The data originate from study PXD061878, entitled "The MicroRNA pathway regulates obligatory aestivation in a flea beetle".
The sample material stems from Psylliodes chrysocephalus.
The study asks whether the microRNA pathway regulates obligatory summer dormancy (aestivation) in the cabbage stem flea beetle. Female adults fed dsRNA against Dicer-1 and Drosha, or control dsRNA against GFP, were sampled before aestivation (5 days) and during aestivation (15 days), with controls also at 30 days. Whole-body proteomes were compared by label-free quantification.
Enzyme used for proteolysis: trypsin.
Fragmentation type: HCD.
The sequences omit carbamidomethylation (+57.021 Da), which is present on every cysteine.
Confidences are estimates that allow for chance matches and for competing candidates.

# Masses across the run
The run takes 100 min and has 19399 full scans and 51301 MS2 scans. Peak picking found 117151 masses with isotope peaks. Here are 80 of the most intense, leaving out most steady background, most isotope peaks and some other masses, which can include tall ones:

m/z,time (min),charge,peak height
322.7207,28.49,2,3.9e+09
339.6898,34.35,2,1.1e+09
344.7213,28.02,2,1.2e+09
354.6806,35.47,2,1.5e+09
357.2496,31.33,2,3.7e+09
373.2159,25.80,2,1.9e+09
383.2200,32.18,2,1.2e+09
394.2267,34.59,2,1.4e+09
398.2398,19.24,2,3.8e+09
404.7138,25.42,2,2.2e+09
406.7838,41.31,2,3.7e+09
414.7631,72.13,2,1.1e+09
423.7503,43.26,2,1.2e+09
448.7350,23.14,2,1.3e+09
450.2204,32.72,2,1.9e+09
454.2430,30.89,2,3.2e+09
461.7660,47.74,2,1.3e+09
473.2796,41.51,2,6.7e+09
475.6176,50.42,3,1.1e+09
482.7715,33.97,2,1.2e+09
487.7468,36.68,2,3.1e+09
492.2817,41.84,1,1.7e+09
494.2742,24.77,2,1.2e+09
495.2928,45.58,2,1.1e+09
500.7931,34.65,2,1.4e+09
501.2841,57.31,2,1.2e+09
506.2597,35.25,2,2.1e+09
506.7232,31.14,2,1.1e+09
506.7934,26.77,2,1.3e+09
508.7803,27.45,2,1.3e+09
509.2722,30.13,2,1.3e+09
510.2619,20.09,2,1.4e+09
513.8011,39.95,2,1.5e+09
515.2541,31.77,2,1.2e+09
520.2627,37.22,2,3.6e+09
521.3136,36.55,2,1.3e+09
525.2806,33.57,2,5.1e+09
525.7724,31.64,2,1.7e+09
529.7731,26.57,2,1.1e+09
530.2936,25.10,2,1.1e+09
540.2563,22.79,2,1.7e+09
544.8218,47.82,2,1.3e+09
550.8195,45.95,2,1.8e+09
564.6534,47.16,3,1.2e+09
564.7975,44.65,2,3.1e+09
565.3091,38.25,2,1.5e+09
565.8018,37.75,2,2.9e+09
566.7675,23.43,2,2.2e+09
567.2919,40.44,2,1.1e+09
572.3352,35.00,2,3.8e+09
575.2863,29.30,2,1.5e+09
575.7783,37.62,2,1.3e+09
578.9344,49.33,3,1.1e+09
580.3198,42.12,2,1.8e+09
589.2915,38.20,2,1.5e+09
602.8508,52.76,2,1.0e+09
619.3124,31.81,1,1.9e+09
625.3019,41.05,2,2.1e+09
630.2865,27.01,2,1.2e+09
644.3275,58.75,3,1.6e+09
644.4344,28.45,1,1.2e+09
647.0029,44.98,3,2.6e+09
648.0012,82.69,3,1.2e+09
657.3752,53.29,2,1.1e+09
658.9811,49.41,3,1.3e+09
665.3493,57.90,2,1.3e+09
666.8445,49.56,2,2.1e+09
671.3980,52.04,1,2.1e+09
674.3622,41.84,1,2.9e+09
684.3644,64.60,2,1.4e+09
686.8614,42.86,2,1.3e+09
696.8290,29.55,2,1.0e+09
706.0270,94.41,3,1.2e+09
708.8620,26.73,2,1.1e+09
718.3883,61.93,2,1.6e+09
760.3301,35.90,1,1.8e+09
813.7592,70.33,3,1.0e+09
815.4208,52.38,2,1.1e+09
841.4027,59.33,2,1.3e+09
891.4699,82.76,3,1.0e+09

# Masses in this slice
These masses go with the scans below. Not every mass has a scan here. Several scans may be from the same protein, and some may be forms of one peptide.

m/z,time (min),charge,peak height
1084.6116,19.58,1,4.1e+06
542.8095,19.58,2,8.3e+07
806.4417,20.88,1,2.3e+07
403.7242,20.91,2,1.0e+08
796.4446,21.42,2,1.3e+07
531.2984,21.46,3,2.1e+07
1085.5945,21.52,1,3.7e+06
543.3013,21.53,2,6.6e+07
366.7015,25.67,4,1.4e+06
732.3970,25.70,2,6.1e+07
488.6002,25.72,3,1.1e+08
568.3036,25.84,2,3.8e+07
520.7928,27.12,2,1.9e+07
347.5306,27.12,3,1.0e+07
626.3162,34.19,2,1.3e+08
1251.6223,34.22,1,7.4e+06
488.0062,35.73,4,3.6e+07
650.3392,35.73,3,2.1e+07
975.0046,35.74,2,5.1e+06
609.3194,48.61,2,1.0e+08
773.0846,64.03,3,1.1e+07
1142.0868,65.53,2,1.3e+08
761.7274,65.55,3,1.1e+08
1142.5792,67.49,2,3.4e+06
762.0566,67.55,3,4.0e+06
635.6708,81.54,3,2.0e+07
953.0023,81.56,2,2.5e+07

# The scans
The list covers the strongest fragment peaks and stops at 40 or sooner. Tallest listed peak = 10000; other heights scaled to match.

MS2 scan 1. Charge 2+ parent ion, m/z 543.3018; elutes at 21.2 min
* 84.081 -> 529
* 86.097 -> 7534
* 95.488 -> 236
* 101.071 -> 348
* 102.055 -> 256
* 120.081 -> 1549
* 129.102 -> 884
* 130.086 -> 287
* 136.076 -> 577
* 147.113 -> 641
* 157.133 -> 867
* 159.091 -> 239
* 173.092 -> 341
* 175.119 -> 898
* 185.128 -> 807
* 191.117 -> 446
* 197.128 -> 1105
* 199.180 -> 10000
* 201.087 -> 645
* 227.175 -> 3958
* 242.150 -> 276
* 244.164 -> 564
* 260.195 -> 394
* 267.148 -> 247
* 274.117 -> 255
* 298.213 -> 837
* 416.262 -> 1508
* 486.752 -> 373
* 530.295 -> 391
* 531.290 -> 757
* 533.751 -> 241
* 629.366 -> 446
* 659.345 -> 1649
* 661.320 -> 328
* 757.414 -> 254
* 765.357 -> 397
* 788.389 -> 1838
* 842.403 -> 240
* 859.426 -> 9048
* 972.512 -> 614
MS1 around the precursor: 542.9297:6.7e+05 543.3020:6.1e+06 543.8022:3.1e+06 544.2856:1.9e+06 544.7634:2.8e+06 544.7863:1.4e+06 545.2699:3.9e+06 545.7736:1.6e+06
Possible identities:
1. IIAEQN[Deamidated]GAIR (98%)
Matched peaks: 86.10 immonium L/I, 101.07 immonium Q, 102.06 immonium E, 157.13 int(IA-28), 173.09 int(AE-28), 175.12 y1, 185.13 int(IA), 199.18 a2, 201.09 int(AE), 227.18 b2, 242.15 int(GAI), 298.21 b3, 416.26 y4, 531.29 y5, 659.35 y6, 788.39 y7, 842.40 y8-17, 859.43 y8, 972.51 y9

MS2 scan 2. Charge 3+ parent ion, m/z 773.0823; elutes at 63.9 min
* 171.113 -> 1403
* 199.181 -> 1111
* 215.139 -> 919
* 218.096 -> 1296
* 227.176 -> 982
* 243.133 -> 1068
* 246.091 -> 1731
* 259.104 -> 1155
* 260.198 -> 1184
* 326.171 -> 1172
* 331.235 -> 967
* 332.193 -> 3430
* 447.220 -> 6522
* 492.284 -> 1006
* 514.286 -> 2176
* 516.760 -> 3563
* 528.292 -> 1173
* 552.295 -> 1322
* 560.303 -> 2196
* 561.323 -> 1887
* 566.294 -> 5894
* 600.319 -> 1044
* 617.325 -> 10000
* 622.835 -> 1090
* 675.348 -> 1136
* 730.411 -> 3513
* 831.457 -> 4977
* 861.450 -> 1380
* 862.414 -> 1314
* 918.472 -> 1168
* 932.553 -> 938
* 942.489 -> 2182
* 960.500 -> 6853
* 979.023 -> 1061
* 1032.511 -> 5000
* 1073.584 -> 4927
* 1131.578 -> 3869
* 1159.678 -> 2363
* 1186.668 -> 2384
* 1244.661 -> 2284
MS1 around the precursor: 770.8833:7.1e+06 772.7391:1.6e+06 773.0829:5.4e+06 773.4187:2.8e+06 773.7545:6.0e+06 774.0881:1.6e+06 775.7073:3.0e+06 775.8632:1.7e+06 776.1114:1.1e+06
Possible identities:
1. AVNKDFVSGNVLIETIGLN[Deamidated]GQK (98%)
Matched peaks: 171.11 b2, 199.18 int(LI-28), 215.14 int(TI), 227.18 int(LI), 243.13 int(IE), 259.10 int(SGN), 332.19 y3, 447.22 y4, 516.76 b10^2+, 528.29 y10-18^2+, 560.30 y5, 566.29 b11^2+, 617.33 y6, 622.84 b12^2+, 675.35 b6, 730.41 y7, 831.46 y8, 861.45 b8, 918.47 b9, 942.49 y9-18, 960.50 y9, 1032.51 b10, 1073.58 y10, 1131.58 b11, 1186.67 y11, 1244.66 b12

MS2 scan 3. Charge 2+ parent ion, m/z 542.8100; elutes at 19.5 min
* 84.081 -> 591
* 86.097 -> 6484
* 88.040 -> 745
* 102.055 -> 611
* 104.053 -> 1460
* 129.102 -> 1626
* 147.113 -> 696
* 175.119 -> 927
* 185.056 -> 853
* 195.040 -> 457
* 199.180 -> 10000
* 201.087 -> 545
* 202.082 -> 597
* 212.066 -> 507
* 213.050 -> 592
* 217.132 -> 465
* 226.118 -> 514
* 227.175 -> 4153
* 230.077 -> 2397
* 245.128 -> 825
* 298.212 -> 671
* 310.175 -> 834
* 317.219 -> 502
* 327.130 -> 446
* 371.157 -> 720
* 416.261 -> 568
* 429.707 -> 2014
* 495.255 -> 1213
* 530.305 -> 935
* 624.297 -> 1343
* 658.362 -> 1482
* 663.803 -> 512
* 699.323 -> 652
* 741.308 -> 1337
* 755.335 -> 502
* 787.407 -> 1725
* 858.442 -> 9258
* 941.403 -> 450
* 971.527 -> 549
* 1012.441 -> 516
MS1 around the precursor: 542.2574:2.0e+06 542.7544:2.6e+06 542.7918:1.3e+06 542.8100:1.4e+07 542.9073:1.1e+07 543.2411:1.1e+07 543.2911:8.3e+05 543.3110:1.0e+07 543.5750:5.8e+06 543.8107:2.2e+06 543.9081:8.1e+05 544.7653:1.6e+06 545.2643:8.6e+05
Relative to scan 1, the neutral mass is about 0.98 Da lighter. Shared peaks include scan 1's b2, b3, y1 and y4. Moved by the same mass: scan 1's y5 to 530.31, y6 to 658.36, y7 to 787.41, y8 to 858.44, y9 to 971.53.
Possible identities:
1. IIAEQNGAIR (99%)
Matched peaks: 86.10 immonium L/I, 102.06 immonium E, 175.12 y1, 199.18 a2, 201.09 int(AE), 227.18 b2, 298.21 b3, 416.26 y4, 530.31 y5, 658.36 y6, 787.41 y7, 858.44 y8, 971.53 y9
Apparently also in the isolation window: DNAADKADAMEGQYK/3 at m/z 542.91, with 147.11 y1, 230.08 b2, 310.18 y2, 495.26 y4, 624.30 y5, 755.34 y6, 941.40 y8, 1012.44 y9

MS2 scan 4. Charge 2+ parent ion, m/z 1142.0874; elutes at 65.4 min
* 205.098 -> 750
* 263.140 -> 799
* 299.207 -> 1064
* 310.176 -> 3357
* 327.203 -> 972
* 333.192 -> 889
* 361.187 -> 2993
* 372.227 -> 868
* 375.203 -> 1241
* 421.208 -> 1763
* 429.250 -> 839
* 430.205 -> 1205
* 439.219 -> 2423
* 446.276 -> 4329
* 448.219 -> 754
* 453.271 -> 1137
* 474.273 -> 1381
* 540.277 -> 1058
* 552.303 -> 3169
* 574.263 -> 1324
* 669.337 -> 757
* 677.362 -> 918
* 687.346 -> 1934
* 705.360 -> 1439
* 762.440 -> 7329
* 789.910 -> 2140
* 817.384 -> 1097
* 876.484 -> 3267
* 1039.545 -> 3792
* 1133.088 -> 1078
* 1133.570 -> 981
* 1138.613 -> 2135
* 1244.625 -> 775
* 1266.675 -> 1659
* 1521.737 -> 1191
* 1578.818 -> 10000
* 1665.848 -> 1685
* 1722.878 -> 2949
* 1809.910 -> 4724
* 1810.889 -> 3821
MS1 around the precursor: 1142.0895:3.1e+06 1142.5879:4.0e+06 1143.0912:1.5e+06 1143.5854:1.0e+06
Possible identities:
1. FGVGISGSPSQQVYNPILEYK (99%)
Matched peaks: 205.10 b2, 263.14 int(VY), 310.18 y2, 327.20 int(GVGI), 333.19 a4, 361.19 b4, 421.21 y3-18, 439.22 y3, 446.28 a5, 453.27 int(PILE), 474.27 b5, 540.28 int(PSQQV), 552.30 y4, 677.36 a8, 687.35 b8-18, 705.36 b8, 762.44 y6, 789.91 y13^2+, 876.48 y7, 1039.55 y8, 1133.09 precursor-18^2+, 1133.57 precursor-17^2+, 1138.61 y9, 1244.63 b13, 1266.68 y10, 1521.74 b15, 1578.82 y13, 1665.85 y14, 1722.88 y15, 1809.91 y16

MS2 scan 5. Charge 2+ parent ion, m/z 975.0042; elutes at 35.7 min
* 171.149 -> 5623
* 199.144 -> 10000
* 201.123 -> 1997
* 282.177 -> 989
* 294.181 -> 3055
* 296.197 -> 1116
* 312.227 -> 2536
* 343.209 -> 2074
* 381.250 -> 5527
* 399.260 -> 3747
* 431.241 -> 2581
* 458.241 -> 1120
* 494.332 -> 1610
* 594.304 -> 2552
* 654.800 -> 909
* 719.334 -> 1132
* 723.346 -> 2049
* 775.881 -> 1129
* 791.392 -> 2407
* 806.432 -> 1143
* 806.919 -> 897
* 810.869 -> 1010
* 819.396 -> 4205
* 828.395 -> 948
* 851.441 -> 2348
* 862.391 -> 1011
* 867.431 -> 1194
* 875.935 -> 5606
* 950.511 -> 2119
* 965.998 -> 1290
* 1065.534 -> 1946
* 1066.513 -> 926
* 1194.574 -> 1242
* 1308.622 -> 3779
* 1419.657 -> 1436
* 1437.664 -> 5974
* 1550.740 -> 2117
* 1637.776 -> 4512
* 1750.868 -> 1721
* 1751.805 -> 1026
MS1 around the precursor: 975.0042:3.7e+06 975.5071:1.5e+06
Possible identities:
1. VVISIENEDVKEYHFK (99%)
Matched peaks: 171.15 a2, 199.14 b2, 201.12 int(IS), 294.18 y2, 312.23 b3, 381.25 b4-18, 399.26 b4, 431.24 y3, 494.33 b5-18, 594.30 y4, 719.33 y11^2+, 723.35 y5, 775.88 y12^2+, 819.40 y13^2+, 851.44 y6, 875.94 y14^2+, 950.51 y7, 966.00 precursor-18^2+, 1065.53 y8, 1194.57 y9, 1308.62 y10, 1419.66 y11-18, 1437.66 y11, 1550.74 y12, 1637.78 y13, 1750.87 y14

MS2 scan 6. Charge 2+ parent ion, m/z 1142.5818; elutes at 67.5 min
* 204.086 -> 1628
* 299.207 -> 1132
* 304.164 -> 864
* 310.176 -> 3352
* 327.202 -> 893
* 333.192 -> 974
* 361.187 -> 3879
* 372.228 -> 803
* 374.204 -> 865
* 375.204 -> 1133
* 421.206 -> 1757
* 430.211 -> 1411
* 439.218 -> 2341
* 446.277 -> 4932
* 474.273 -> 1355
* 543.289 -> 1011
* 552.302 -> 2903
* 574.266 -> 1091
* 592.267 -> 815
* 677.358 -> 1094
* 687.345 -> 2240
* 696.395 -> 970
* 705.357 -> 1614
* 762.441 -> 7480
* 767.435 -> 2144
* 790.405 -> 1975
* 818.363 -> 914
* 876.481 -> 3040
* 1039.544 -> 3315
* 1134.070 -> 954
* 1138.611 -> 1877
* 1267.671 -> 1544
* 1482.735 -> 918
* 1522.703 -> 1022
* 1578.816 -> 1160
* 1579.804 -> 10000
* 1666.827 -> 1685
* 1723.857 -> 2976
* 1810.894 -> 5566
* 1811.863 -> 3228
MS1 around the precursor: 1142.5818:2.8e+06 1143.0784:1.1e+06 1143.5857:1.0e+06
Against scan 4, this peptide measures about 0.99 Da heavier. The peaks in common include scan 4's b8, y2, y3, y4, y6, y7, y8 and y9. Moved by the same mass, divided by the ion's charge: that scan's b15 to 1522.70, y10 to 1267.67, y13 to 1579.80, y13^2+ to 790.41, y14 to 1666.83.
Possible identities:
1. FGVGISGSPSQQ[Deamidated]VYNPILEYK (85%)
2. FGVGISGSPSQ[Deamidated]QVYNPILEYK (10%)
The peaks do not settle the modification site.
Matched peaks for the first candidate: 304.16 b3, 310.18 y2, 327.20 int(GVGI), 333.19 a4, 361.19 b4, 421.21 y3-18, 439.22 y3, 446.28 a5, 474.27 b5, 543.29 b6-18, 552.30 y4, 677.36 a8, 687.35 b8-18, 705.36 b8, 762.44 y6, 790.41 y13^2+, 876.48 y7, 1039.54 y8, 1134.07 precursor-17^2+, 1138.61 y9, 1267.67 y10, 1482.74 y12, 1522.70 b15, 1579.80 y13, 1666.83 y14, 1723.86 y15, 1810.89 y16

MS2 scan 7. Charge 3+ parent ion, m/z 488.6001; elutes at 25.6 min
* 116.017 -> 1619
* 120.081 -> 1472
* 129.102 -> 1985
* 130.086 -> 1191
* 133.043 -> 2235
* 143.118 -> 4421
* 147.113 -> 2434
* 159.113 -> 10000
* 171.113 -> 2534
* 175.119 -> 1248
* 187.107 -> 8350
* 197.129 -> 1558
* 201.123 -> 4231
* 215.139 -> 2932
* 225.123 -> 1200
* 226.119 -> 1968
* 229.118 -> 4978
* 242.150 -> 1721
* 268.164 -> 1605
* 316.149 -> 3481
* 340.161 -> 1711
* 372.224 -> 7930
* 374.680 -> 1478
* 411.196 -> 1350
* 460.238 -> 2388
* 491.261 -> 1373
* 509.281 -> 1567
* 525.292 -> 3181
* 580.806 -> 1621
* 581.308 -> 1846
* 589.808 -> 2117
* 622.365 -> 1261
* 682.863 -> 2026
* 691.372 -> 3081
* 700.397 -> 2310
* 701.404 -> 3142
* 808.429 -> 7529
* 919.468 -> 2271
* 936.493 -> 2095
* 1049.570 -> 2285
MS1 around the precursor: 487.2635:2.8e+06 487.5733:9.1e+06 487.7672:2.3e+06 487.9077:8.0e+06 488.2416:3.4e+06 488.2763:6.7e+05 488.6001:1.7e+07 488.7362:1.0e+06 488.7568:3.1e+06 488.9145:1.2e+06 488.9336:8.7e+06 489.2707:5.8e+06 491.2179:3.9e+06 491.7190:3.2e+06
Possible identities:
1. VSVELQGELHPQK (99%)
Matched peaks: 129.10 y1-18, 130.09 y1-17, 147.11 y1, 159.11 a2, 187.11 b2, 201.12 int(VE-28), 226.12 int(PQ), 229.12 int(VE), 242.15 int(LQ), 268.16 b3-18, 316.15 int(SVE), 372.22 y3, 460.24 y8-17^2+, 509.28 y4, 525.29 y9^2+, 580.81 y10-18^2+, 581.31 y10-18^2+ iso1, 589.81 y10^2+, 622.37 y5, 682.86 y12^2+, 808.43 y7, 919.47 y8-17, 936.49 y8, 1049.57 y9

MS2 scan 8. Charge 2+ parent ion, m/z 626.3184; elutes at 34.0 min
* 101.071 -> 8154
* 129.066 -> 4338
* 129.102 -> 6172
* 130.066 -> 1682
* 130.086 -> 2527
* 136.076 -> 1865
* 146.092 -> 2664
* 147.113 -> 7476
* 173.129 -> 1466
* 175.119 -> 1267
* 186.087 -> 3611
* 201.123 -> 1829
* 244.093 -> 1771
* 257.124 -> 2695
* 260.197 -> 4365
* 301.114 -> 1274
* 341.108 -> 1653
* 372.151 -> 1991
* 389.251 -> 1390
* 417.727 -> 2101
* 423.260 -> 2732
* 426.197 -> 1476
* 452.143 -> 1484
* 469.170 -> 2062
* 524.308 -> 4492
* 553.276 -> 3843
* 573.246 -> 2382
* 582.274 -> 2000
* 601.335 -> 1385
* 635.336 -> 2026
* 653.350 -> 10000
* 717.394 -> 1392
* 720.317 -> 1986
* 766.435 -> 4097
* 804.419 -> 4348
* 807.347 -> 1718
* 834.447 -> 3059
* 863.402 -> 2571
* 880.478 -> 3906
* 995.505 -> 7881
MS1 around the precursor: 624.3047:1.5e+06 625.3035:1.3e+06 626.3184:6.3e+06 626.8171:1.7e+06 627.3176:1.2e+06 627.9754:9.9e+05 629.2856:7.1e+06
Possible identities:
1. AGQDNIETYLK (90%)
Matched peaks: 101.07 a2, 129.07 b2, 129.10 y1-18, 130.09 y1-17, 136.08 immonium Y, 147.11 y1, 186.09 int(GQ), 244.09 int(QD), 257.12 b3, 260.20 y2, 301.11 int(GQD), 372.15 b4, 423.26 y3, 469.17 b5-17, 524.31 y4, 553.28 y9-18^2+, 635.34 y5-18, 653.35 y5, 766.44 y6, 880.48 y7, 995.51 y8

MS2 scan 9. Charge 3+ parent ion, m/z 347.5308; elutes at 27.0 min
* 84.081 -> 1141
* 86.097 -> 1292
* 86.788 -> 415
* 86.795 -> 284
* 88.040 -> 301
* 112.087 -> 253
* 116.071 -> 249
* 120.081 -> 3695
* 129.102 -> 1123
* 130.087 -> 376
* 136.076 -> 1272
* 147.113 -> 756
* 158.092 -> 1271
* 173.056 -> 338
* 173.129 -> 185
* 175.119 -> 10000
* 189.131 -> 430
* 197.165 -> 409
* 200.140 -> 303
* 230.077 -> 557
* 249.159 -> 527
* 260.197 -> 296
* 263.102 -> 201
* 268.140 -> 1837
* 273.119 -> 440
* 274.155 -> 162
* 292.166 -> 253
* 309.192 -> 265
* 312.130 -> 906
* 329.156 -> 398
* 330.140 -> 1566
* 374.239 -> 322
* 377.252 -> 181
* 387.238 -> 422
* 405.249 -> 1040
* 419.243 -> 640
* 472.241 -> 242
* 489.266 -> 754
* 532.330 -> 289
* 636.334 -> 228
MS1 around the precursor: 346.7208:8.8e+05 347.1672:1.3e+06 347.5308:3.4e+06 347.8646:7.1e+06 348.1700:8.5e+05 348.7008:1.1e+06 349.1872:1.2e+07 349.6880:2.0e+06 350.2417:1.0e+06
Possible identities:
1. KYIFDNIK (99%)
Matched peaks: 84.08 immonium K-17, 86.10 immonium L/I, 88.04 immonium D, 120.08 immonium F, 129.10 y1-18, 130.09 y1-17, 136.08 immonium Y, 147.11 y1, 260.20 y2, 274.16 b2-18, 292.17 b2, 374.24 y3, 377.25 a3, 387.24 b3-18, 405.25 b3, 472.24 y4-17, 489.27 y4, 636.33 y5

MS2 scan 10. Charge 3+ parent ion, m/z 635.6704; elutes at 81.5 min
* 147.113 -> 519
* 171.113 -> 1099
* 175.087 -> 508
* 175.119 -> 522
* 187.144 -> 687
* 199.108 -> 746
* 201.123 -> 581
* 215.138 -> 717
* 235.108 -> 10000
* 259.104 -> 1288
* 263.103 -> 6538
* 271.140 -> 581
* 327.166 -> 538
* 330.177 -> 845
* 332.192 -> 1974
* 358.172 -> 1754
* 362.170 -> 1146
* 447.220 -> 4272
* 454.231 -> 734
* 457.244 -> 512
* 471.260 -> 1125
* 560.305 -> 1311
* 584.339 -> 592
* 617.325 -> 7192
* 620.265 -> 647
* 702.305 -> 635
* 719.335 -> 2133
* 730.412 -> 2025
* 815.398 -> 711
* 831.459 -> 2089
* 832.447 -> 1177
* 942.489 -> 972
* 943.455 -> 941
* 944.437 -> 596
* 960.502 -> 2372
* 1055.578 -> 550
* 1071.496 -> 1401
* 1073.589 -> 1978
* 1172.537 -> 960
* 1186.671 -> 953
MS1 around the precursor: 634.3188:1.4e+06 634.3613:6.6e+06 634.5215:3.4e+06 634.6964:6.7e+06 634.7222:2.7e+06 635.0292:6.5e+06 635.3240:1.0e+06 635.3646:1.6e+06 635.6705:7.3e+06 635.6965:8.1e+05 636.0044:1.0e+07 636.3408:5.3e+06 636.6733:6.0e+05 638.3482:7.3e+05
Compared with scan 2, this peptide measures about 412.24 Da lighter. Shared peaks include that scan's y4, y5, y6, y7, y8, y9, y10 and y11. Moved by the same mass: scan 2's b10 to 620.27 (b6 here), b11 to 719.34 (b7 here).
Possible identities:
1. DFVSGNVLIETIGLN[Deamidated]GQK (99%)
Matched peaks: 147.11 y1, 171.11 int(IG), 187.14 int(TI-28), 215.14 int(TI), 235.11 a2, 259.10 int(SGN), 263.10 b2, 271.14 int(GNV), 332.19 y3, 358.17 int(VSGN), 362.17 b3, 447.22 y4, 560.31 y5, 617.33 y6, 620.27 b6, 702.31 b7-17, 719.34 b7, 730.41 y7, 815.40 b8-17, 831.46 y8, 942.49 y9-18, 960.50 y9, 1055.58 y10-18, 1073.59 y10, 1186.67 y11

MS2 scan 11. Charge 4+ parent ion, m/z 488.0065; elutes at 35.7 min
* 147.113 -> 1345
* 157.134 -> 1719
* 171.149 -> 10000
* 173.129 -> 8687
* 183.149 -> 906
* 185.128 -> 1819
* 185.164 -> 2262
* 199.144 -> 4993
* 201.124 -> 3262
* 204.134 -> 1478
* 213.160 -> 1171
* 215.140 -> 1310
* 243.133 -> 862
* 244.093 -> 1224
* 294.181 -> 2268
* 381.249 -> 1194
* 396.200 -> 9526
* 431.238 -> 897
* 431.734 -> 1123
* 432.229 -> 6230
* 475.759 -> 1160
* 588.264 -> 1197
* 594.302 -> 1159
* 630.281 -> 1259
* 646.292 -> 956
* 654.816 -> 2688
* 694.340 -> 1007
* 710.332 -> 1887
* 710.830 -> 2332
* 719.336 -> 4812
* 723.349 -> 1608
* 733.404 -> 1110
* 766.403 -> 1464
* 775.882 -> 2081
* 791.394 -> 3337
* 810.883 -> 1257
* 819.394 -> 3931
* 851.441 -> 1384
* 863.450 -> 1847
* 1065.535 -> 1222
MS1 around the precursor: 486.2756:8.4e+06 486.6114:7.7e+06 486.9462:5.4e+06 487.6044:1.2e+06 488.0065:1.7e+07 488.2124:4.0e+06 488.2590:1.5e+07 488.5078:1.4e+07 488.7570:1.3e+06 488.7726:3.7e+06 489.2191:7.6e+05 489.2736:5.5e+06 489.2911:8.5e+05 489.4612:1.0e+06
Same neutral mass as scan 5, in a different charge state and at about the same time. The peaks in common include scan 5's y3, y4, y5, y6, y8, y11^2+, y12^2+ and y13^2+.
Possible identities:
1. VVISIENEDVKEYHFK (99%)
Matched peaks: 147.11 y1, 171.15 a2, 173.13 int(IS-28), 185.16 int(VI-28), 199.14 b2, 201.12 int(IS), 213.16 int(VI), 215.14 int(IE-28), 243.13 int(IE), 244.09 int(EN), 294.18 y2, 381.25 b4-18, 431.24 y3, 475.76 y7^2+, 594.30 y4, 654.82 y10^2+, 710.33 y11-18^2+, 710.83 y11-18^2+ iso1, 719.34 y11^2+, 723.35 y5, 775.88 y12^2+, 810.88 y13-17^2+, 819.39 y13^2+, 851.44 y6, 1065.54 y8

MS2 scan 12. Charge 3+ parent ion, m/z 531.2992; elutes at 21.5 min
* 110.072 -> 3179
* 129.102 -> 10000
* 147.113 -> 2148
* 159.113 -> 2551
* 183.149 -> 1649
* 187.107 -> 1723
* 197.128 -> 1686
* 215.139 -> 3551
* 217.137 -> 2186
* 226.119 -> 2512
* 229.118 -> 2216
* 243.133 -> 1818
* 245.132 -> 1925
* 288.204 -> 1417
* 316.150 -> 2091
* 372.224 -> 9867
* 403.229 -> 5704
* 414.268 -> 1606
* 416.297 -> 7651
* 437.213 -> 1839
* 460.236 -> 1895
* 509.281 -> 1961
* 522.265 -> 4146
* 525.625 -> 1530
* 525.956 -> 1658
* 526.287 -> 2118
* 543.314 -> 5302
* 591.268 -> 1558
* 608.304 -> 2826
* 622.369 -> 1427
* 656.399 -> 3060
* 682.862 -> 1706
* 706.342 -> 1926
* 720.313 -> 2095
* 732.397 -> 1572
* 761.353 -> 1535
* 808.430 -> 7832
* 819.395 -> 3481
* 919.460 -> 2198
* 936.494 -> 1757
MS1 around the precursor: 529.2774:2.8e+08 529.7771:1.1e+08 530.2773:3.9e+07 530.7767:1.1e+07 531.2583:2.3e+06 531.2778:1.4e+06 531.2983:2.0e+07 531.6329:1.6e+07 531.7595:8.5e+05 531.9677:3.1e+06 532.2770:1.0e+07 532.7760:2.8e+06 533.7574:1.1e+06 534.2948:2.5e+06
Relative to scan 7, this peptide measures about 128.10 Da heavier. Shared peaks include that scan's y1, y3, y4, y5, y7, y8 and y12^2+.
Possible identities:
1. KVSVELQGELHPQK (99%)
Matched peaks: 110.07 immonium H, 129.10 y1-18, 147.11 y1, 159.11 int(VS-28), 187.11 int(VS), 215.14 int(EL-28), 226.12 int(PQ), 229.12 int(VE), 243.13 int(EL), 316.15 int(SVE), 372.22 y3, 414.27 b4, 437.21 int(GELH), 460.24 y8-17^2+, 509.28 y4, 525.63 precursor-17^3+, 525.96 precursor-17^3+ iso1, 526.29 b5-17, 543.31 b5, 622.37 y5, 656.40 b6, 682.86 y12^2+, 732.40 y13^2+, 808.43 y7, 919.46 y8-17, 936.49 y8

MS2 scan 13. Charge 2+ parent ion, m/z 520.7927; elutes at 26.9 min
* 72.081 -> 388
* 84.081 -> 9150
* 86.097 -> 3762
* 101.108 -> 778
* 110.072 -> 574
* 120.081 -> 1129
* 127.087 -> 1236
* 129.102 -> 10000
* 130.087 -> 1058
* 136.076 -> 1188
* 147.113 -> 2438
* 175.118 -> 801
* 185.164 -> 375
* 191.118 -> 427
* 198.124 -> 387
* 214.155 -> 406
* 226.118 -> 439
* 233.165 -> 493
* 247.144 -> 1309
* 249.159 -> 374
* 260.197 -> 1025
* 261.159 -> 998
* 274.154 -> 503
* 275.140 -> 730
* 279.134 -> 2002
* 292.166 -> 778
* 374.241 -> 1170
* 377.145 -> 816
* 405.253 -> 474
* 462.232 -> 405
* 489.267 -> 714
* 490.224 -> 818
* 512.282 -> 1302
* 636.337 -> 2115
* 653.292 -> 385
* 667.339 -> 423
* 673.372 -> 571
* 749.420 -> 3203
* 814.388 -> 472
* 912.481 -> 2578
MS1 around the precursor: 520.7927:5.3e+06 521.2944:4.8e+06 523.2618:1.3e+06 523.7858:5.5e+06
The same neutral mass as scan 9, in a different charge state and at about the same time. Shared peaks include that scan's b2, b3, y1, y2, y3, y4 and y5.
Possible identities:
1. KYIFDNIK (99%)
Matched peaks: 84.08 immonium K-17, 86.10 immonium L/I, 101.11 a1, 120.08 immonium F, 129.10 y1-18, 130.09 y1-17, 136.08 immonium Y, 147.11 y1, 233.17 int(IF-28), 260.20 y2, 261.16 int(IF), 274.15 b2-18, 275.14 b2-17, 292.17 b2, 374.24 y3, 377.15 int(FDN), 405.25 b3, 489.27 y4, 512.28 precursor-17^2+, 636.34 y5, 667.34 b5, 749.42 y6, 912.48 y7

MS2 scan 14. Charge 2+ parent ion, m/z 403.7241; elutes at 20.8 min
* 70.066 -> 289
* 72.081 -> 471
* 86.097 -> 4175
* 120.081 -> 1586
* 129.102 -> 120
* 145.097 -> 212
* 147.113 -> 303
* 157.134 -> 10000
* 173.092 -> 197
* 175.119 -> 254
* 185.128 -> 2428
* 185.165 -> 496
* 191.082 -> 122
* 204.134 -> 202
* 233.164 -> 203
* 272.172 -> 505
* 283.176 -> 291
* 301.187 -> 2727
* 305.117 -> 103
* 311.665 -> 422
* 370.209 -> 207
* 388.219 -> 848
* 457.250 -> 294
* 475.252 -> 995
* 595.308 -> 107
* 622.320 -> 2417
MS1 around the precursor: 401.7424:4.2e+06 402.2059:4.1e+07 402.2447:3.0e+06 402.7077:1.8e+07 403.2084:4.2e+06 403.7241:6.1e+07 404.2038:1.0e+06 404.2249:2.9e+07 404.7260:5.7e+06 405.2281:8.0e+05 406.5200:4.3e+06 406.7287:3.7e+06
Possible identities:
1. AIFSSPGK (99%)
Matched peaks: 70.07 immonium P, 86.10 immonium L/I, 120.08 immonium F, 129.10 y1-18, 147.11 y1, 157.13 a2, 185.13 b2, 204.13 y2, 283.18 y3-18, 301.19 y3, 311.67 y6^2+, 370.21 y4-18, 388.22 y4, 475.25 y5, 622.32 y6

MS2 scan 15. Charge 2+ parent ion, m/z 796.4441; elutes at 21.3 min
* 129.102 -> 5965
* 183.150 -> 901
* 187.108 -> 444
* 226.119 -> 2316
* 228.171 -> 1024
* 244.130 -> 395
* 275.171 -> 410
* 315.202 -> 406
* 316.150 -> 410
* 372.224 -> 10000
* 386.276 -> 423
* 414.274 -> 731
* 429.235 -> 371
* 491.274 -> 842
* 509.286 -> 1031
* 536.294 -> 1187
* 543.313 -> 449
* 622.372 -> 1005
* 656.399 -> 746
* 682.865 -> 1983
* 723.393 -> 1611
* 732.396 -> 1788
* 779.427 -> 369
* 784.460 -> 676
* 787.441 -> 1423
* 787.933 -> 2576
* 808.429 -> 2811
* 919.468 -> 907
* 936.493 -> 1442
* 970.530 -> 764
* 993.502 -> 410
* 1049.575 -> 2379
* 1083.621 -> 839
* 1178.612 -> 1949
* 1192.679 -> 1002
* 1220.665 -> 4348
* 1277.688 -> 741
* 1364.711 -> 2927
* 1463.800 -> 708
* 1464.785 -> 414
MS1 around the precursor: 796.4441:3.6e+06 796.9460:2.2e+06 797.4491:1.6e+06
Same neutral mass as scan 12, in a different charge state and at about the same time. Shared peaks include that scan's b6, y3, y4, y5, y7, y8, y12^2+ and y13^2+.
Possible identities:
1. KVSVELQGELHPQK (99%)
Matched peaks: 129.10 y1-18, 187.11 int(VS), 226.12 int(PQ), 228.17 b2, 275.17 y2, 315.20 b3, 316.15 int(SVE), 372.22 y3, 386.28 a4, 414.27 b4, 429.24 int(SVEL), 491.27 y4-18, 509.29 y4, 543.31 b5, 622.37 y5, 656.40 b6, 682.87 y12^2+, 723.39 b13^2+, 732.40 y13^2+, 784.46 b7, 787.44 precursor-18^2+, 787.93 precursor-17^2+, 808.43 y7, 919.47 y8-17, 936.49 y8, 970.53 b9, 1049.58 y9, 1083.62 b10, 1178.61 y10, 1192.68 a11, 1220.67 b11, 1277.69 y11, 1364.71 y12, 1463.80 y13

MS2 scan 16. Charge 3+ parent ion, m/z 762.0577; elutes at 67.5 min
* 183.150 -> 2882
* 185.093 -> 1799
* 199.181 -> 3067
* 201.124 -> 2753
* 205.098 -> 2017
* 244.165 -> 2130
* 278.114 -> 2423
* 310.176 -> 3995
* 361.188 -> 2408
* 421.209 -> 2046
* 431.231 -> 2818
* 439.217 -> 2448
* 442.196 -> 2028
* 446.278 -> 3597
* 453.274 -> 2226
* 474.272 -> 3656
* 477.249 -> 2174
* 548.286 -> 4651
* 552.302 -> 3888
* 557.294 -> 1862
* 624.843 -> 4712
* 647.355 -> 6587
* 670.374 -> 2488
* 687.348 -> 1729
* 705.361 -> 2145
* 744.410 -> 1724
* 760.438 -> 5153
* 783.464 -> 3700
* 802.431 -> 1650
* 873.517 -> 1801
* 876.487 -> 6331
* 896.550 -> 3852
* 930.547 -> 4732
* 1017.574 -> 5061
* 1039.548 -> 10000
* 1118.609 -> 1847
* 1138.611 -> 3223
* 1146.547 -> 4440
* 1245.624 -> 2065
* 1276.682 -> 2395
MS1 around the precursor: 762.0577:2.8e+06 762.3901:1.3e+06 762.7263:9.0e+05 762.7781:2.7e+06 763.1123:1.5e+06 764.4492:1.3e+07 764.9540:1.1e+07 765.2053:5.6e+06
Possible identities:
1. FGVGISGSPSQQ[Deamidated]VYNPILEYK (35%)
2. FGVGISGSPSQ[Deamidated]QVYNPILEYK (30%)
3. FGVGISGSPSQQVYNPILEYK via the M+1 peak (30%)
Matched peaks for the first candidate: 205.10 b2, 310.18 y2, 361.19 b4, 421.21 y3-18, 439.22 y3, 442.20 int(PSQQ[Deamidated]), 446.28 a5, 453.27 int(PILE), 474.27 b5, 552.30 y4, 687.35 b8-18, 705.36 b8, 876.49 y7, 1039.55 y8, 1138.61 y9, 1146.55 b12, 1245.62 b13

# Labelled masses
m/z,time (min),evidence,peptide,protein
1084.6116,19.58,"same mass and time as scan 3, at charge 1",IIAEQNGAIR,Apolipophorin (A0A9P0CET2)
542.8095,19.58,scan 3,IIAEQNGAIR,Apolipophorin (A0A9P0CET2)
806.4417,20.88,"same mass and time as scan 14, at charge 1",AIFSSPGK,Apolipophorin (A0A9P0CET2)
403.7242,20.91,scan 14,AIFSSPGK,Apolipophorin (A0A9P0CET2)
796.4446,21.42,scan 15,KVSVELQGELHPQK,Apolipophorin (A0A9P0CET2)
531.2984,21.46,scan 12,KVSVELQGELHPQK,Apolipophorin (A0A9P0CET2)
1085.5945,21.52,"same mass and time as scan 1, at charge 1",IIAEQN[Deamidated]GAIR,Apolipophorin (A0A9P0CET2)
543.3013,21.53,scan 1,IIAEQN[Deamidated]GAIR,Apolipophorin (A0A9P0CET2)
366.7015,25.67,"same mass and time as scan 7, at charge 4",VSVELQGELHPQK,Apolipophorin (A0A9P0CET2)
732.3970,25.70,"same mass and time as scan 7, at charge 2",VSVELQGELHPQK,Apolipophorin (A0A9P0CET2)
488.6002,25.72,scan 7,VSVELQGELHPQK,Apolipophorin (A0A9P0CET2)
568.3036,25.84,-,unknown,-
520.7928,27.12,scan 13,KYIFDNIK,Apolipophorin (A0A9P0CET2)
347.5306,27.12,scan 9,KYIFDNIK,Apolipophorin (A0A9P0CET2)
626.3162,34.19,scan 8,AGQDNIETYLK,Apolipophorin (A0A9P0CET2)
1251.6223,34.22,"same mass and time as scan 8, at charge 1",AGQDNIETYLK,Apolipophorin (A0A9P0CET2)
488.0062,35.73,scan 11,VVISIENEDVKEYHFK,Apolipophorin (A0A9P0CET2)
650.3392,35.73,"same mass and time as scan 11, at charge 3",VVISIENEDVKEYHFK,Apolipophorin (A0A9P0CET2)
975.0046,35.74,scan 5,VVISIENEDVKEYHFK,Apolipophorin (A0A9P0CET2)
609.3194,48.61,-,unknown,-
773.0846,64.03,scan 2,AVNKDFVSGNVLIETIGLN[Deamidated]GQK,Apolipophorin (A0A9P0CET2)
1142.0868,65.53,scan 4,FGVGISGSPSQQVYNPILEYK,Apolipophorin (A0A9P0CET2)
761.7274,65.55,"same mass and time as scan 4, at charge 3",FGVGISGSPSQQVYNPILEYK,Apolipophorin (A0A9P0CET2)
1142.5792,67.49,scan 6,FGVGISGSPSQQ[Deamidated]VYNPILEYK (site uncertain),Apolipophorin (A0A9P0CET2)
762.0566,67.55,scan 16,FGVGISGSPSQQ[Deamidated]VYNPILEYK (modification uncertain),Apolipophorin (A0A9P0CET2)
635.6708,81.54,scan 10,DFVSGNVLIETIGLN[Deamidated]GQK,Apolipophorin (A0A9P0CET2)
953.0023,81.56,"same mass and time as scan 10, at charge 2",DFVSGNVLIETIGLN[Deamidated]GQK,Apolipophorin (A0A9P0CET2)

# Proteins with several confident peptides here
- Scans 1, 2, 3, 4, 5, 6, 7, 8, 9, 10, 11, 12, 13, 14, 15 and 16: 10 peptides of Apolipophorin (PSYICH_LOCUS3168, A0A9P0CET2). These scans cover residues 985-1036, 1040-1047, 1068-1099 and 1114-1131 of its 3356 residues.